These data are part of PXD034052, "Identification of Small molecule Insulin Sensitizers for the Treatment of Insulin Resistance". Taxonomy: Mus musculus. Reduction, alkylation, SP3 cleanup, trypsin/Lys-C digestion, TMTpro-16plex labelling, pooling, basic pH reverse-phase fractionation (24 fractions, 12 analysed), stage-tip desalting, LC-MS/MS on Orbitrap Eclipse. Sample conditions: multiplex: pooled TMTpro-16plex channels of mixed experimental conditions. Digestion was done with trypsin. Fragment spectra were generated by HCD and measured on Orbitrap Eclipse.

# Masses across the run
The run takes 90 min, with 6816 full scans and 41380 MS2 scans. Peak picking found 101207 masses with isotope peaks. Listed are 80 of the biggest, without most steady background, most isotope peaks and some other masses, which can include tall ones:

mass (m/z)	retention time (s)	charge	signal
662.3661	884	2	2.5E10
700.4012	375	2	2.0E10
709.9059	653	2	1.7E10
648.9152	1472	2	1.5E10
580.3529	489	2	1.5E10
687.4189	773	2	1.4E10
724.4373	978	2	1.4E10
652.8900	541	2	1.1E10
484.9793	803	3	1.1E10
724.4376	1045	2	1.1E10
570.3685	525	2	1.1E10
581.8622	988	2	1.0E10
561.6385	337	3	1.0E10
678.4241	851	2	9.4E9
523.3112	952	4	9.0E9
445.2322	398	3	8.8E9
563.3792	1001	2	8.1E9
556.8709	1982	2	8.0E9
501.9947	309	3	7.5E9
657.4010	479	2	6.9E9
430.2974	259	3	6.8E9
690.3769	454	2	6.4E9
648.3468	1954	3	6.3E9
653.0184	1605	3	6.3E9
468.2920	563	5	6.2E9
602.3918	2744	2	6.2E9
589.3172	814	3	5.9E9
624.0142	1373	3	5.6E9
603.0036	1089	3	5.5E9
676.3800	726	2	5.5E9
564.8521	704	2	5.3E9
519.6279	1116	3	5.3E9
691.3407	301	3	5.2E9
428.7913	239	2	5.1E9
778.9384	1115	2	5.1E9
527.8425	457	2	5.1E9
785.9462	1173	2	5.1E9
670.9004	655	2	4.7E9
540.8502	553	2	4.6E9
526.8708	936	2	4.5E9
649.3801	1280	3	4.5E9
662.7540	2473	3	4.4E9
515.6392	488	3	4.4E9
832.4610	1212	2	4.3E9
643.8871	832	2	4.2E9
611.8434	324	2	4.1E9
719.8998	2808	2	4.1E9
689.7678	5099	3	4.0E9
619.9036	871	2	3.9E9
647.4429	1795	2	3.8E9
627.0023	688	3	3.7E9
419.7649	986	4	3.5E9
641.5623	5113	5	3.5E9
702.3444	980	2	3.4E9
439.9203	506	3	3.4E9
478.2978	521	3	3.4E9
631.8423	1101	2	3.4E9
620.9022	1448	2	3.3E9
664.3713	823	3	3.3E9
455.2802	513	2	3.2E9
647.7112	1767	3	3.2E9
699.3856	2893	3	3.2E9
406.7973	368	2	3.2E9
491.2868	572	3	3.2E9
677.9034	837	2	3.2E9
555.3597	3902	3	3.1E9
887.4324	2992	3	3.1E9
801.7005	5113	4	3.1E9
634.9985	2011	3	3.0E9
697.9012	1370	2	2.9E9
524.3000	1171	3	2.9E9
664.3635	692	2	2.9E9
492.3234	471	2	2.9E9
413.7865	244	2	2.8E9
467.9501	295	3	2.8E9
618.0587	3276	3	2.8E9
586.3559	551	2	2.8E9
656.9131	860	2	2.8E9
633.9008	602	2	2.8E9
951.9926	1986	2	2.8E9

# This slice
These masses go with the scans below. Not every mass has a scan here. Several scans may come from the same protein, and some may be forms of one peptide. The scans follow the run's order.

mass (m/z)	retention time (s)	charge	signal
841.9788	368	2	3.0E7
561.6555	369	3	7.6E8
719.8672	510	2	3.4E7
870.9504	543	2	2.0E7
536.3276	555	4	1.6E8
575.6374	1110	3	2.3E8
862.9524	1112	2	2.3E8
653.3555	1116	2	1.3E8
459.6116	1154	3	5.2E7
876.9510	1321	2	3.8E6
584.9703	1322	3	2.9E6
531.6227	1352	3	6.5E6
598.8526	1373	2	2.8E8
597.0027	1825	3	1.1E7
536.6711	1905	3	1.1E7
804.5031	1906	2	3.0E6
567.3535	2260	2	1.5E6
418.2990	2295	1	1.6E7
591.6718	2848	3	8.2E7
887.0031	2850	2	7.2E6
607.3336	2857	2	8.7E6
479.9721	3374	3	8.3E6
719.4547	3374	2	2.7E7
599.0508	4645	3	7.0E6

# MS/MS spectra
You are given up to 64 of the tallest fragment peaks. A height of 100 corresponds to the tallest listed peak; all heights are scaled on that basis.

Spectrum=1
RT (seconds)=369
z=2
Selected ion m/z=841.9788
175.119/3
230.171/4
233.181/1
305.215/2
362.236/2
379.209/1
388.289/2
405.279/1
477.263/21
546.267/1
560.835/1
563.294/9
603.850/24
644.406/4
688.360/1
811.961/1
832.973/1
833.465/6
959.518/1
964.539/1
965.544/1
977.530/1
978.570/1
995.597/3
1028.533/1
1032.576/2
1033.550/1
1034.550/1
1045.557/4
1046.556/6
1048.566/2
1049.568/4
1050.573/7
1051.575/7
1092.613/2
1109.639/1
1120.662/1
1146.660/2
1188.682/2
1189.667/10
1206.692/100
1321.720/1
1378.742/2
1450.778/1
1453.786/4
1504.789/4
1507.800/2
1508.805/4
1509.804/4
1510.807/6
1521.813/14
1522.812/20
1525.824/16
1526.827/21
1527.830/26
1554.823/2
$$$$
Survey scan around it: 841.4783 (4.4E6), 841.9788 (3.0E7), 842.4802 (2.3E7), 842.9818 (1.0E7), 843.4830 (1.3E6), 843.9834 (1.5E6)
First choice: [TMTpro]-GDPNK[TMTpro]PSGFR
Match probability: 99%
Competing matches: none found
Protein: PDZ and LIM domain protein 1 (Pdlim1, O70400)
Marked peaks: 175.119 y1, 379.209 y3, 563.294 y5, 995.597 y6, 1109.639 y7, 1206.692 y8, 603.850 y8++, 1321.720 y9, 362.236 b1, 477.263 b2, 688.360 b4, 1120.662 b5, 560.835 b5++, 546.267 y5-NH3, 978.570 y6-NH3, 1092.613 y7-NH3, 1188.682 y8-H2O, 1189.667 y8-NH3, 832.973 prec-H2O++, 833.465 prec-NH3++, 644.406 internal PNK[TMTpro], 305.215 cleaved tag

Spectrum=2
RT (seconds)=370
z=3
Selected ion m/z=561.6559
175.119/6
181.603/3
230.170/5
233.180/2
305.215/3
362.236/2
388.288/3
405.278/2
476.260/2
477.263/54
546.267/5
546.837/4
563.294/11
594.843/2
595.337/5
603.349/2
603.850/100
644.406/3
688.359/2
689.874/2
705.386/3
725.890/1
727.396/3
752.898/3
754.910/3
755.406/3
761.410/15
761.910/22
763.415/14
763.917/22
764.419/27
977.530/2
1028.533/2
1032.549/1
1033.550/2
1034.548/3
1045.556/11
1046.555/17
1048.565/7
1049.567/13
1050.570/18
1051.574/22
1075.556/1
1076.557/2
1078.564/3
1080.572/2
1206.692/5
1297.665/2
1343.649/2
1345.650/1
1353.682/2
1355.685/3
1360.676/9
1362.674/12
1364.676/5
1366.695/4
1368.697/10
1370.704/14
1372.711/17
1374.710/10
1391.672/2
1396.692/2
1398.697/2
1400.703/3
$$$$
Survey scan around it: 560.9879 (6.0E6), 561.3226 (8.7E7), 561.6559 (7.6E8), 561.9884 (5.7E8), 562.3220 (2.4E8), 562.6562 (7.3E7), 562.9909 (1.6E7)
Same neutral mass as scan 1, in a different charge state and at about the same time. The peaks in common include that scan's b1, b2, b4, y1, y5, y8 and y8++.
First choice: [TMTpro]-GDPNK[TMTpro]PSGFR
Match probability: 99%
Competing matches: none found
Protein: PDZ and LIM domain protein 1 (Pdlim1, O70400)
Marked peaks: 175.119 y1, 563.294 y5, 1206.692 y8, 603.850 y8++, 362.236 b1, 477.263 b2, 688.359 b4, 546.267 y5-NH3, 594.843 y8-H2O++, 595.337 y8-NH3++, 644.406 internal PNK[TMTpro], 305.215 cleaved tag

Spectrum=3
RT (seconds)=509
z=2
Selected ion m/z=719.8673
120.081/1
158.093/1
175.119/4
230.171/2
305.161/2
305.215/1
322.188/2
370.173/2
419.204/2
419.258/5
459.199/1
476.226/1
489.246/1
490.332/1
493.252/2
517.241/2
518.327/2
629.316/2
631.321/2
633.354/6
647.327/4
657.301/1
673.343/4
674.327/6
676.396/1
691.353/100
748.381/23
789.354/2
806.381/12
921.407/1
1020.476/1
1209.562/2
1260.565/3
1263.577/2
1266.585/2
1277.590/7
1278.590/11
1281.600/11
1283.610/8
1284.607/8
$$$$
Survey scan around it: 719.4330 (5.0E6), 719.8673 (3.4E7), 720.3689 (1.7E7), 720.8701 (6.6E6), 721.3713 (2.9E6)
First choice: [TMTpro]-NVDDPTGNFR
Match probability: 99%
Competing matches: none found
Protein: Vesicular integral-membrane protein VIP36 (Lman2, Q9DBH5)
Marked peaks: 175.119 y1, 322.188 y2, 493.252 y4, 691.353 y6, 806.381 y7, 921.407 y8, 1020.476 y9, 419.258 b1, 518.327 b2, 633.354 b3, 748.381 b4, 158.093 y1-NH3, 305.161 y2-NH3, 419.204 y3-NH3, 476.226 y4-NH3, 673.343 y6-H2O, 674.327 y6-NH3, 789.354 y7-NH3, 490.332 a2, 370.173 internal PTGN, 517.241 internal PTGNF, 120.081 immonium F, 305.215 cleaved tag

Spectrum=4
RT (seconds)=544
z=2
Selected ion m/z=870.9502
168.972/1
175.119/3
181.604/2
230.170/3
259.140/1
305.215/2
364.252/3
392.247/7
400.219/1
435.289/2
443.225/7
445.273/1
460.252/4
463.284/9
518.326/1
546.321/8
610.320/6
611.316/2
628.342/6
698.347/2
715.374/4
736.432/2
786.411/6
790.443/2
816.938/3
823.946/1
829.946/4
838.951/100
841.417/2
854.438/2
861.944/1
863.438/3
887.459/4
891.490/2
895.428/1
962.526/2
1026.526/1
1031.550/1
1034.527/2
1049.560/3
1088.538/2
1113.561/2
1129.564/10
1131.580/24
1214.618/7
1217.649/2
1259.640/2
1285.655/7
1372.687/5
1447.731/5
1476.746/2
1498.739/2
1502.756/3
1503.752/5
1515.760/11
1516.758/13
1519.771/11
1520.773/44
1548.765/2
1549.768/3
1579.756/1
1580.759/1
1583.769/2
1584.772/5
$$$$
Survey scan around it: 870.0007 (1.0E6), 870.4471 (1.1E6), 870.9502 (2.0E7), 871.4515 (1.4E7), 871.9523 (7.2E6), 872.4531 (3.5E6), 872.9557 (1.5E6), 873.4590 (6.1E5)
First choice: [TMTpro]-SAM[Oxidation]PFTASPAPSTR
Match probability: 99%
Competing matches: none found
Protein: PDZ and LIM domain protein 1 (Pdlim1, O70400)
Marked peaks: 175.119 y1, 460.252 y4, 628.342 y6, 715.374 y7, 786.411 y8, 887.459 y9, 1034.527 y10, 1131.580 y11, 392.247 b1, 463.284 b2, 610.320 b3, 854.438 b5, 1026.526 b7, 1113.561 b8, 259.140 y2-NH3, 443.225 y4-NH3, 611.316 y6-NH3, 698.347 y7-NH3, 1214.618 y12-CH4SO, 1285.655 y13-CH4SO, 445.273 b2-H2O, 546.321 b3-CH4SO, 790.443 b5-CH4SO, 891.490 b6-CH4SO, 962.526 b7-CH4SO, 1049.560 b8-CH4SO, 1217.649 b10-CH4SO, 1447.731 b12-H2O, 1548.765 b13-H2O, 364.252 a1, 435.289 a2, 838.951 prec-CH4SO++, 861.944 prec-H2O++, 305.215 cleaved tag, 1549.768 b13-H2O isotope

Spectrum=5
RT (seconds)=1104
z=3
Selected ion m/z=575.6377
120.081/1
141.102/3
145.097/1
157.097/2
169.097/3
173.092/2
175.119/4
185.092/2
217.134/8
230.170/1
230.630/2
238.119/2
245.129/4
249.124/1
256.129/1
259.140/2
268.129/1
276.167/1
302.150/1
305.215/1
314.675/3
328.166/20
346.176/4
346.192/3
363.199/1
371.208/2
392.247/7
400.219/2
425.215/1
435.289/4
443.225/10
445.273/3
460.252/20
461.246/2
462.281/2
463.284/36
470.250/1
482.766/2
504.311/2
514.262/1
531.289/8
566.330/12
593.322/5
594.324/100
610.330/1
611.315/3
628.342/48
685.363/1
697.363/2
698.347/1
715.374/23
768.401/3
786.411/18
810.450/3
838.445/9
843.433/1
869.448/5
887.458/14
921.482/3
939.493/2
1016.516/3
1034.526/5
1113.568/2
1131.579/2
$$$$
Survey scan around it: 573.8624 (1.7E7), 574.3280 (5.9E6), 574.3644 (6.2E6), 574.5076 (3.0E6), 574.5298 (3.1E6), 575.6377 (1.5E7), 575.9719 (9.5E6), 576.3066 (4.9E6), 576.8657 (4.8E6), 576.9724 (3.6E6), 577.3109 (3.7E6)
Against scan 4, the neutral mass is about 15.99 Da lighter. Shared peaks include scan 4's y1, y4, y6, y7, y8, y9, y10 and y11. Moved by the same mass: scan 4's b3 to 594.324, b5 to 838.445.
First choice: [TMTpro]-SAMPFTASPAPSTR
Match probability: 99%
Competing matches: none found
Protein: PDZ and LIM domain protein 1 (Pdlim1, O70400)
Marked peaks: 175.119 y1, 276.167 y2, 363.199 y3, 460.252 y4, 230.630 y4++, 531.289 y5, 628.342 y6, 314.675 y6++, 715.374 y7, 786.411 y8, 887.458 y9, 1034.526 y10, 1131.579 y11, 392.247 b1, 463.284 b2, 594.324 b3, 838.445 b5, 939.493 b6, 259.140 y2-NH3, 346.176 y3-NH3, 443.225 y4-NH3, 514.262 y5-NH3, 610.330 y6-H2O, 611.315 y6-NH3, 697.363 y7-H2O, 698.347 y7-NH3, 768.401 y8-H2O, 869.448 y9-H2O, 1016.516 y10-H2O, 1113.568 y11-H2O, 445.273 b2-H2O, 921.482 b6-H2O, 435.289 a2, 566.330 a3, 810.450 a5, 141.102 internal PA-CO, 145.097 internal TA-CO, 157.097 internal SP-CO, 169.097 internal PA, 173.092 internal TA, 185.092 internal SP, 217.134 internal PF-CO, 238.119 internal ASP-H2O, 245.129 internal PF, 249.124 internal FT, 256.129 internal ASP, 120.081 immonium F, 305.215 cleaved tag

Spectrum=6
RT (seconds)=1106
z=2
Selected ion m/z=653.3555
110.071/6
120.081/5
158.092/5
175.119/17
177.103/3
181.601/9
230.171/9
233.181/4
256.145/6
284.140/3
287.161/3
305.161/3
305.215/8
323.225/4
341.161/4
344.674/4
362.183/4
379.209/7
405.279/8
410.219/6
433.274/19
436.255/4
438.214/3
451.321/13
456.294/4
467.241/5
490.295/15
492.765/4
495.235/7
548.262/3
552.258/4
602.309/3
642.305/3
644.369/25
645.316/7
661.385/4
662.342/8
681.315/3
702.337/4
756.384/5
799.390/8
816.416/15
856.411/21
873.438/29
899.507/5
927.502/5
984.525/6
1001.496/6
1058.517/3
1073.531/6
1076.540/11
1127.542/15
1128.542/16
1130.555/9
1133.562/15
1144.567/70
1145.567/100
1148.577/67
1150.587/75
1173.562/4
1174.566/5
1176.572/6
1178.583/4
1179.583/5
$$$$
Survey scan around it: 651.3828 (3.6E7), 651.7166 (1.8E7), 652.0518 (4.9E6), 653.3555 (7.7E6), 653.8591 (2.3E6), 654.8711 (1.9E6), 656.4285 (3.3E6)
First choice: [TMTpro]-QGPGPWGFR
Match probability: 99%
Competing matches: none found
Protein: PDZ and LIM domain protein 1 (Pdlim1, O70400)
Marked peaks: 175.119 y1, 379.209 y3, 662.342 y5, 816.416 y7, 873.438 y8, 433.274 b1, 490.295 b2, 644.369 b4, 927.502 b6, 984.525 b7, 158.092 y1-NH3, 305.161 y2-NH3, 362.183 y3-NH3, 548.262 y4-NH3, 645.316 y5-NH3, 702.337 y6-NH3, 799.390 y7-NH3, 856.411 y8-NH3, 405.279 a1, 899.507 a6, 341.161 internal GPW, 438.214 internal PGPW, 495.235 internal PGPWG, 642.305 internal PGPWGF, 120.081 immonium F, 305.215 cleaved tag

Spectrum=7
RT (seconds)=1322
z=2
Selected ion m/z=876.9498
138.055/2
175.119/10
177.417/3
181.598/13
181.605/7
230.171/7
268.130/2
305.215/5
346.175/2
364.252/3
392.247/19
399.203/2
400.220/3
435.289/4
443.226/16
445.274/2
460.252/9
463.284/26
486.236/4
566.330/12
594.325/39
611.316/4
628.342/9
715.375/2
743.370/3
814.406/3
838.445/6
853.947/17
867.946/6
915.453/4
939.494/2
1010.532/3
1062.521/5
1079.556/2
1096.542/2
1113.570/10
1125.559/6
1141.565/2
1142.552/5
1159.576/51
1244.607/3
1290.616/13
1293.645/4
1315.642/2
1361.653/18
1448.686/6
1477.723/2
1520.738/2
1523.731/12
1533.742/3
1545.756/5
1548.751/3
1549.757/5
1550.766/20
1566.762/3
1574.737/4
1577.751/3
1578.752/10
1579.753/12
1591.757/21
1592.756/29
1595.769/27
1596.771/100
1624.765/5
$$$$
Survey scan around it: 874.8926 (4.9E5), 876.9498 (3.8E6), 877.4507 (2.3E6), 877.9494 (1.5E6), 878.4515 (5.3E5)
Compared with scan 5, this peptide measures about 27.99 Da heavier. Recurring here: scan 5's b1, b2, b3, b5, b6, y1, y4 and y6. Shifted by that mass: that scan's y7 to 743.370, y8 to 814.406, y9 to 915.453, y10 to 1062.521, y11 to 1159.576.
First choice: [TMTpro]-SAMPFTAS[Formyl]PAPSTR
Match probability: 90%
Competing matches: none found
Protein: PDZ and LIM domain protein 1 (Pdlim1, O70400)
Marked peaks: 175.119 y1, 460.252 y4, 628.342 y6, 743.370 y7, 814.406 y8, 915.453 y9, 1062.521 y10, 1159.576 y11, 1290.616 y12, 1361.653 y13, 392.247 b1, 463.284 b2, 594.325 b3, 838.445 b5, 939.494 b6, 1010.532 b7, 1125.559 b8, 1293.645 b10, 1477.723 b12, 346.175 y3-NH3, 443.226 y4-NH3, 611.316 y6-NH3, 1141.565 y11-H2O, 1142.552 y11-NH3, 445.274 b2-H2O, 364.252 a1, 435.289 a2, 566.330 a3, 867.946 prec-H2O++, 305.215 cleaved tag

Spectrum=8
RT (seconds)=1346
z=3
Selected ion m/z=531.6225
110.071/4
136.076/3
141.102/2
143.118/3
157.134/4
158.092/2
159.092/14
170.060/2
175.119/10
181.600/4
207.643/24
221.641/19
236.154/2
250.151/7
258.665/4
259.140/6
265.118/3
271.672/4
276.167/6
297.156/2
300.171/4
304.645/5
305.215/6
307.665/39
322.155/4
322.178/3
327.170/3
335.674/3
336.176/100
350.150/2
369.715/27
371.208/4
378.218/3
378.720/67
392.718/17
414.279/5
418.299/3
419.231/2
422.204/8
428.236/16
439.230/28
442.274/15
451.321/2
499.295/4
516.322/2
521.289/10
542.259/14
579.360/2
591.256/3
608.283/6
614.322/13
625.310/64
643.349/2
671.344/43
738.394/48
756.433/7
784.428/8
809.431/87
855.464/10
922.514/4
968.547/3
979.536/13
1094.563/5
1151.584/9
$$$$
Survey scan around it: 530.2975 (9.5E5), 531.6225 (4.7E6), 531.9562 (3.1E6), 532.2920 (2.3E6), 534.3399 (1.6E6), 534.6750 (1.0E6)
First choice: [TMTpro]-HGDGIALWYTR
Match probability: 99%
Competing matches: none found
Protein: Vesicular integral-membrane protein VIP36 (Lman2, Q9DBH5)
Marked peaks: 175.119 y1, 276.167 y2, 439.230 y3, 625.310 y4, 738.394 y5, 809.431 y6, 922.514 y7, 979.536 y8, 1094.563 y9, 1151.584 y10, 442.274 b1, 221.641 b1++, 499.295 b2, 250.151 b2++, 614.322 b3, 307.665 b3++, 671.344 b4, 336.176 b4++, 784.428 b5, 392.718 b5++, 855.464 b6, 428.236 b6++, 968.547 b7, 158.092 y1-NH3, 259.140 y2-NH3, 422.204 y3-NH3, 608.283 y4-NH3, 304.645 y4-NH3++, 327.170 b4-H2O++, 419.231 b6-H2O++, 414.279 a1, 643.349 a4, 756.433 a5, 265.118 internal YT, 300.171 internal LW, 322.155 internal WY-CO, 350.150 internal WY, 371.208 internal ALW, 110.071 immonium H, 136.076 immonium Y, 159.092 immonium W, 305.215 cleaved tag

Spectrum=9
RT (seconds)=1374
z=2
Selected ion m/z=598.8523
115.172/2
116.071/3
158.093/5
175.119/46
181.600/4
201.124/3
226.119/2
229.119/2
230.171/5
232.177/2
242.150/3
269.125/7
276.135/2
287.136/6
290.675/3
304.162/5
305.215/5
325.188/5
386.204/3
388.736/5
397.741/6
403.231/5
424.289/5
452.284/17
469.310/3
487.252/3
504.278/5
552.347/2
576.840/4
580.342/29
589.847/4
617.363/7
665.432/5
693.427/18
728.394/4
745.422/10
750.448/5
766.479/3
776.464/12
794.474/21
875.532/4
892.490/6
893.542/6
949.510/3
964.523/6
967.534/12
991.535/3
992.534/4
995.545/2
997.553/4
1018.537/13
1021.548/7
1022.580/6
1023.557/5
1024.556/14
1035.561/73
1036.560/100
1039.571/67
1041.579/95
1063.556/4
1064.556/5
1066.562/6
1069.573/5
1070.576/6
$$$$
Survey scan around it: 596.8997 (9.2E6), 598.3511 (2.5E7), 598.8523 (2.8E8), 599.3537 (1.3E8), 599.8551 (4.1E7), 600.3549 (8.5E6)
First choice: [TMTpro]-FQLTVER
Match probability: 99%
Competing matches: none found
Protein: Vesicular integral-membrane protein VIP36 (Lman2, Q9DBH5)
Marked peaks: 175.119 y1, 304.162 y2, 403.231 y3, 504.278 y4, 617.363 y5, 745.422 y6, 452.284 b1, 580.342 b2, 693.427 b3, 794.474 b4, 893.542 b5, 1022.580 b6, 158.093 y1-NH3, 287.136 y2-NH3, 386.204 y3-NH3, 487.252 y4-NH3, 728.394 y6-NH3, 776.464 b4-H2O, 875.532 b5-H2O, 424.289 a1, 552.347 a2, 665.432 a3, 766.479 a4, 589.847 prec-H2O++, 305.215 cleaved tag

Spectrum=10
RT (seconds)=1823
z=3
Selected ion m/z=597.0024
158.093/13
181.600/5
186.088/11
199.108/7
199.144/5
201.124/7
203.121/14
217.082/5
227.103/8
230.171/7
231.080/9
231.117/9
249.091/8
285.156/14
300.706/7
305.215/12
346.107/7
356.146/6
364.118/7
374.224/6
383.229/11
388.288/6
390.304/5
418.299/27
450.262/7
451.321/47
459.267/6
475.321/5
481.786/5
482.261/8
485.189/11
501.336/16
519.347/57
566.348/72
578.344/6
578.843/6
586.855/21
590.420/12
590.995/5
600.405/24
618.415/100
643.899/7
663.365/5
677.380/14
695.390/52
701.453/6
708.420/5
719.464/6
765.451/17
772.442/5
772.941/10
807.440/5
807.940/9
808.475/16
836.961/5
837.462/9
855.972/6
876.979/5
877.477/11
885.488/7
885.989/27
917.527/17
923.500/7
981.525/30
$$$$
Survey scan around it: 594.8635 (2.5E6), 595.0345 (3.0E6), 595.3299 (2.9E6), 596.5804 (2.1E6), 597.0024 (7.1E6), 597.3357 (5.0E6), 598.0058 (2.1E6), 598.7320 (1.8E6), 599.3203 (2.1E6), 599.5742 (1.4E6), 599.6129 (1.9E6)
First choice: [TMTpro]-LTVM[Oxidation]TDLEDK[TMTpro]
Match probability: 99%
Competing matches: none found
Protein: Vesicular integral-membrane protein VIP36 (Lman2, Q9DBH5)
Marked peaks: 451.321 y1, 566.348 y2, 695.390 y3, 808.475 y4, 923.500 y5, 418.299 b1, 519.347 b2, 618.415 b3, 765.451 b4, 981.525 b6, 677.380 y3-H2O, 501.336 b2-H2O, 600.405 b3-H2O, 701.453 b4-CH4SO, 917.527 b6-CH4SO, 390.304 a1, 590.420 a3, 590.995 prec-H2O+++, 201.124 internal TV, 217.082 internal TD, 231.080 internal M[Oxidation]T-H2O, 249.091 internal M[Oxidation]T, 346.107 internal M[Oxidation]TD-H2O, 364.118 internal M[Oxidation]TD, 305.215 cleaved tag

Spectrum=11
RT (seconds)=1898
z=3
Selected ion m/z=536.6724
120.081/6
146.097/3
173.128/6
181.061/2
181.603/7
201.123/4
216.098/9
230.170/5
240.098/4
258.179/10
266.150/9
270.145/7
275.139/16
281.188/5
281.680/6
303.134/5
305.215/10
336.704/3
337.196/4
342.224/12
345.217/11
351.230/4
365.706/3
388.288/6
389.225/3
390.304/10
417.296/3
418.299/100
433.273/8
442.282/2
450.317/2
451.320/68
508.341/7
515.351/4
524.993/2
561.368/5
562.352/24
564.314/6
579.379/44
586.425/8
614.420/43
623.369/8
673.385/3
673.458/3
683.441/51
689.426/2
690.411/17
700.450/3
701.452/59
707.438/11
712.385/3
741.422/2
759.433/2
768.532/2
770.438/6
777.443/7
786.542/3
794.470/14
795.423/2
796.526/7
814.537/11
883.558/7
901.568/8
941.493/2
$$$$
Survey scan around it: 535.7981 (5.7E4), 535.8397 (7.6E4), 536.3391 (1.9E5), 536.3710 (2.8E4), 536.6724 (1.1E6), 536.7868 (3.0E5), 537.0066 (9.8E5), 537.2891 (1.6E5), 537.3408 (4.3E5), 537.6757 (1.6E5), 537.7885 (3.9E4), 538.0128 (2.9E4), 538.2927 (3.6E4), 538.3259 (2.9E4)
First choice: [TMTpro]-LPVSLSQQK[TMTpro]
Match probability: 99%
Competing matches: none found
Protein: Peroxisomal membrane protein PEX16 (Pex16, Q91XC9)
Marked peaks: 451.320 y1, 579.379 y2, 707.438 y3, 794.470 y4, 418.299 b1, 515.351 b2, 614.420 b3, 701.452 b4, 814.537 b5, 901.568 b6, 561.368 y2-H2O, 562.352 y2-NH3, 281.680 y2-NH3++, 689.426 y3-H2O, 690.411 y3-NH3, 777.443 y4-NH3, 389.225 y4-NH3++, 683.441 b4-H2O, 796.526 b5-H2O, 883.558 b6-H2O, 390.304 a1, 586.425 a3, 673.458 a4, 786.542 a5, 173.128 internal SL-CO, 201.123 internal SL, 216.098 internal SQ, 305.215 cleaved tag

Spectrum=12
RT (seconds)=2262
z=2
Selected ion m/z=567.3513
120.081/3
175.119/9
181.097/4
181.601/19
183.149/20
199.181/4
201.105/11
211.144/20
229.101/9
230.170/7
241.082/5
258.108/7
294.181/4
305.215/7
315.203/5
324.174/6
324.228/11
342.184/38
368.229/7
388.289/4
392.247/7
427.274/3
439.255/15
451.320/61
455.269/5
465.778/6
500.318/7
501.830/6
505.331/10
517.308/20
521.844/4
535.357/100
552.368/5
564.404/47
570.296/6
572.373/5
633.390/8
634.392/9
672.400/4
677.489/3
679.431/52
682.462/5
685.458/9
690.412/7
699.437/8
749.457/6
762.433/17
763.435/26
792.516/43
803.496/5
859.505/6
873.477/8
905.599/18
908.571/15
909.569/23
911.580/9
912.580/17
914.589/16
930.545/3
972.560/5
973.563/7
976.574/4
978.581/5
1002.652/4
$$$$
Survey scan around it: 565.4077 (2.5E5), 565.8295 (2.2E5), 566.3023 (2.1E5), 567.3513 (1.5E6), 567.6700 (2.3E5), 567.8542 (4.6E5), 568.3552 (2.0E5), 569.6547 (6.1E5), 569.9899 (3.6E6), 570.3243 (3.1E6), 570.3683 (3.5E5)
First choice: MPLLDIK[TMTpro]
Match probability: 99%
Competing matches: none found
Protein: Small integral membrane protein 29 (Smim29, Q8R043)
Marked peaks: 451.320 y1, 564.404 y2, 679.431 y3, 792.516 y4, 905.599 y5, 1002.652 y6, 501.830 y6++, 229.101 b2, 342.184 b3, 455.269 b4, 570.296 b5, 324.174 b3-H2O, 201.105 a2, 427.274 a4, 324.228 internal PLL, 439.255 internal PLLD, 305.215 cleaved tag

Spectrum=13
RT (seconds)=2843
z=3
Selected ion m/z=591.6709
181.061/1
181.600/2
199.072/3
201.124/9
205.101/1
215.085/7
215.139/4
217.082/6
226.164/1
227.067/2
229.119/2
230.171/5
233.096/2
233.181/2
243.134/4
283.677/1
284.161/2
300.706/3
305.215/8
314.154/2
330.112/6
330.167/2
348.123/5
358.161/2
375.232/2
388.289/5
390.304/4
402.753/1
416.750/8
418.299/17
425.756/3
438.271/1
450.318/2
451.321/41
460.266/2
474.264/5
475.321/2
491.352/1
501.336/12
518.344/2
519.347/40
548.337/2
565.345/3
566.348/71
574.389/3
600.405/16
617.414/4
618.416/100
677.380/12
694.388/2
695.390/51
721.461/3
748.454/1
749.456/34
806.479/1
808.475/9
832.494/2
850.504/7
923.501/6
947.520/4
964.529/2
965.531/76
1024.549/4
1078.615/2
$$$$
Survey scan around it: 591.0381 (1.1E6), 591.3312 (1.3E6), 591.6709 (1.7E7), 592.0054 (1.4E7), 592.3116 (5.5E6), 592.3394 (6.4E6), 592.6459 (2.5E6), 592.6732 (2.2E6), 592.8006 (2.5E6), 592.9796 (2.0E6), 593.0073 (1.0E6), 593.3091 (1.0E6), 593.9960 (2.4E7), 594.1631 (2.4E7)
Against scan 10, the neutral mass is about 15.99 Da lighter. Shared peaks include scan 10's b1, b2, b3, y1, y2, y3, y4 and y5. Moved by the same mass: that scan's b4 to 749.456, b6 to 965.531.
First choice: [TMTpro]-LTVMTDLEDK[TMTpro]
Match probability: 99%
Competing matches: none found
Protein: Vesicular integral-membrane protein VIP36 (Lman2, Q9DBH5)
Marked peaks: 451.321 y1, 226.164 y1++, 566.348 y2, 283.677 y2++, 695.390 y3, 808.475 y4, 923.501 y5, 1024.549 y6, 418.299 b1, 519.347 b2, 618.416 b3, 749.456 b4, 850.504 b5, 965.531 b6, 1078.615 b7, 548.337 y2-H2O, 677.380 y3-H2O, 501.336 b2-H2O, 600.405 b3-H2O, 832.494 b5-H2O, 947.520 b6-H2O, 390.304 a1, 491.352 a2, 721.461 a4, 199.072 internal TD-H2O, 201.124 internal TV, 205.101 internal MT-CO, 215.085 internal MT-H2O, 215.139 internal LE-CO, 217.082 internal TD, 229.119 internal DL, 233.096 internal MT, 243.134 internal LE, 330.112 internal MTD-H2O, 330.167 internal TDL, 348.123 internal MTD, 358.161 internal DLE, 305.215 cleaved tag

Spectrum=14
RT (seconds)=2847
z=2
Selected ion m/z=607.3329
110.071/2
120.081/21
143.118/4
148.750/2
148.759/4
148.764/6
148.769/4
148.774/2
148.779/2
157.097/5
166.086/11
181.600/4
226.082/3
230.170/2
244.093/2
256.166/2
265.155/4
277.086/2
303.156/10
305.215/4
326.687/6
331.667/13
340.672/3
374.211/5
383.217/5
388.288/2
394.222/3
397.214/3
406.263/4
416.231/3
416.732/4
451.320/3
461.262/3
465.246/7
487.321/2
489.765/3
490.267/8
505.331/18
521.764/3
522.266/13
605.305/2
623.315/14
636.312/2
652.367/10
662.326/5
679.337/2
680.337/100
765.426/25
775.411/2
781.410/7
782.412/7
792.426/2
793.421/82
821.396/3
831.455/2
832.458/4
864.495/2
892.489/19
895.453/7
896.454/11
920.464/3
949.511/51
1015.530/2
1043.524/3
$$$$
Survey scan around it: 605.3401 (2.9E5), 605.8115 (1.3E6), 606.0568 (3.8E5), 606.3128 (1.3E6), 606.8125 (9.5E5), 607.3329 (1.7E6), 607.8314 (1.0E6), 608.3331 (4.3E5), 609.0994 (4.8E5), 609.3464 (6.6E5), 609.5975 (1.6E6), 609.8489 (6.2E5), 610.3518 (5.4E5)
First choice: [TMTpro]-C[Carbamidomethyl]GTGIVGVF
Match probability: 99%
Competing matches: none found
Protein: PDZ and LIM domain protein 1 (Pdlim1, O70400)
Marked peaks: 166.086 y1, 265.155 y2, 465.246 b1, 522.266 b2, 623.315 b3, 680.337 b4, 793.421 b5, 892.489 b6, 949.511 b7, 605.305 b3-H2O, 662.326 b4-H2O, 775.411 b5-H2O, 765.426 a5, 864.495 a6, 157.097 internal VG, 256.166 internal VGV, 120.081 immonium F, 305.215 cleaved tag

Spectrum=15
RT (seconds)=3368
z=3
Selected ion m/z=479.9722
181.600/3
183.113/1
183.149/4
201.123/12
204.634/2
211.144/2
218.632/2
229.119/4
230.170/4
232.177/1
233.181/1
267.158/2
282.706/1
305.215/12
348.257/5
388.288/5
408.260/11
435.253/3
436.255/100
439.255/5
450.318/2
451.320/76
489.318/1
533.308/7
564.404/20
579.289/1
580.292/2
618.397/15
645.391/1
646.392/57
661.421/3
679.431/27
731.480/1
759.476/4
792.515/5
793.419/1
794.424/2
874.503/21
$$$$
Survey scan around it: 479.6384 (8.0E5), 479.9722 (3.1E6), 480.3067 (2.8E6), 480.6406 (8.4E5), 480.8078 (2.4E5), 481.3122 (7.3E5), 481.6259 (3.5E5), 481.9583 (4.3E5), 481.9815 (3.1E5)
Compared with scan 12, the neutral mass is about 304.21 Da heavier. Shared peaks include that scan's y1, y2, y3 and y4. Shifted by that mass: scan 12's b2 to 533.308, b3 to 646.392, b4 to 759.476, b5 to 874.503.
First choice: [TMTpro]-MPLLDIK[TMTpro]
Match probability: 90%
Competing matches: none found
Protein: Small integral membrane protein 29 (Smim29, Q8R043)
Marked peaks: 451.320 y1, 564.404 y2, 282.706 y2++, 679.431 y3, 792.515 y4, 436.255 b1, 533.308 b2, 646.392 b3, 759.476 b4, 874.503 b5, 661.421 y3-H2O, 408.260 a1, 618.397 a3, 731.480 a4, 183.149 internal PL-CO, 201.123 internal LD-CO, 211.144 internal PL, 229.119 internal LD, 439.255 internal PLLD, 305.215 cleaved tag

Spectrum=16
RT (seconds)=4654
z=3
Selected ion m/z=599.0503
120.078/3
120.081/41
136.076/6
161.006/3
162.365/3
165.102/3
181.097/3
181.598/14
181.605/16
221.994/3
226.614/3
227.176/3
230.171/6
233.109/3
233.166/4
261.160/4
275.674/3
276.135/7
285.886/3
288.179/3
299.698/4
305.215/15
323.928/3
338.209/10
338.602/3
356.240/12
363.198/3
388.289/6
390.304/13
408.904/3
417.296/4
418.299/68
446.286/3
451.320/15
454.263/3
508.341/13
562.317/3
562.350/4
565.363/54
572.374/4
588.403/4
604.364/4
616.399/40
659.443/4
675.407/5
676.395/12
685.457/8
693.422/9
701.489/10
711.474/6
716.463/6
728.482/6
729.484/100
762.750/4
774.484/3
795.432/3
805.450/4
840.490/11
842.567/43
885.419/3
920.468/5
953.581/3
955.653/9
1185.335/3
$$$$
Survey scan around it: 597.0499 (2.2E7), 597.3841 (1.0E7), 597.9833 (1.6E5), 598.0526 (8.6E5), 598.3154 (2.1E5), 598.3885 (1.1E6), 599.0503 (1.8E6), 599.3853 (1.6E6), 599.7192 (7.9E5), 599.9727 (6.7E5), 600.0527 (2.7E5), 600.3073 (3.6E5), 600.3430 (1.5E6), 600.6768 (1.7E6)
First choice: [TMTpro]-LPTLILFQGGK[TMTpro]
Match probability: 99%
Competing matches: none found
Protein: Thioredoxin-related transmembrane protein 2 (Tmx2, Q9D710)
Marked peaks: 451.320 y1, 508.341 y2, 565.363 y3, 693.422 y4, 840.490 y5, 953.581 y6, 418.299 b1, 616.399 b3, 729.484 b4, 842.567 b5, 955.653 b6, 675.407 y4-H2O, 676.395 y4-NH3, 711.474 b4-H2O, 390.304 a1, 588.403 a3, 701.489 a4, 227.176 internal LI, 233.166 internal LF-CO, 261.160 internal LF, 276.135 internal FQ, 120.081 immonium F, 305.215 cleaved tag

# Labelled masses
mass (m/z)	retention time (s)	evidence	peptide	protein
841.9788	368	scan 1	[TMTpro]-GDPNK[TMTpro]PSGFR	Pdlim1
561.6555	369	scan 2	[TMTpro]-GDPNK[TMTpro]PSGFR	Pdlim1
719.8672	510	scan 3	[TMTpro]-NVDDPTGNFR	Lman2
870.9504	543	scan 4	[TMTpro]-SAM[Oxidation]PFTASPAPSTR	Pdlim1
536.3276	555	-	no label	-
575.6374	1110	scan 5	[TMTpro]-SAMPFTASPAPSTR	Pdlim1
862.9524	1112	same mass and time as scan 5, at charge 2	[TMTpro]-SAMPFTASPAPSTR	Pdlim1
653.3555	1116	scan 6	[TMTpro]-QGPGPWGFR	Pdlim1
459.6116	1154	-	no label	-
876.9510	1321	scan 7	[TMTpro]-SAMPFTAS[Formyl]PAPSTR	Pdlim1
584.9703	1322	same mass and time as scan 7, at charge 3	[TMTpro]-SAMPFTAS[Formyl]PAPSTR	Pdlim1
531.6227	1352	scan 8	[TMTpro]-HGDGIALWYTR	Lman2
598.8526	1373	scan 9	[TMTpro]-FQLTVER	Lman2
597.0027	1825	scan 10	[TMTpro]-LTVM[Oxidation]TDLEDK[TMTpro]	Lman2
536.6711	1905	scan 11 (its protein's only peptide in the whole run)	[TMTpro]-LPVSLSQQK[TMTpro]	Pex16 (rests on one peptide)
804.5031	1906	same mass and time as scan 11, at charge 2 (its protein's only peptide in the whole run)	[TMTpro]-LPVSLSQQK[TMTpro]	Pex16 (rests on one peptide)
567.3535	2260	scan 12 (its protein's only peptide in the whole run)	MPLLDIK[TMTpro]	Smim29 (rests on one peptide)
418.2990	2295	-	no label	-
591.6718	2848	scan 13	[TMTpro]-LTVMTDLEDK[TMTpro]	Lman2
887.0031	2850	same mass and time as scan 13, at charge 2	[TMTpro]-LTVMTDLEDK[TMTpro]	Lman2
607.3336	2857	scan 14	[TMTpro]-C[Carbamidomethyl]GTGIVGVF	Pdlim1
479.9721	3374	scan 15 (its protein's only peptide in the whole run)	[TMTpro]-MPLLDIK[TMTpro]	Smim29 (rests on one peptide)
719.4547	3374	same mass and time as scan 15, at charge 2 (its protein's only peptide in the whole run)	[TMTpro]-MPLLDIK[TMTpro]	Smim29 (rests on one peptide)
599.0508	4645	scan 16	[TMTpro]-LPTLILFQGGK[TMTpro]	Tmx2

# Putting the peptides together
- Scans 1, 2, 4, 5, 6, 7 and 14: 4 peptides of PDZ and LIM domain protein 1 (Pdlim1, O70400). These scans cover residues 9-17, 123-136, 227-236 and 261-269 of its 327 residues.
- Scans 3, 8, 9, 10 and 13: 4 peptides of Vesicular integral-membrane protein VIP36 (Lman2, Q9DBH5). These scans cover residues 131-141, 226-235, 276-282 and 307-316 of its 358 residues.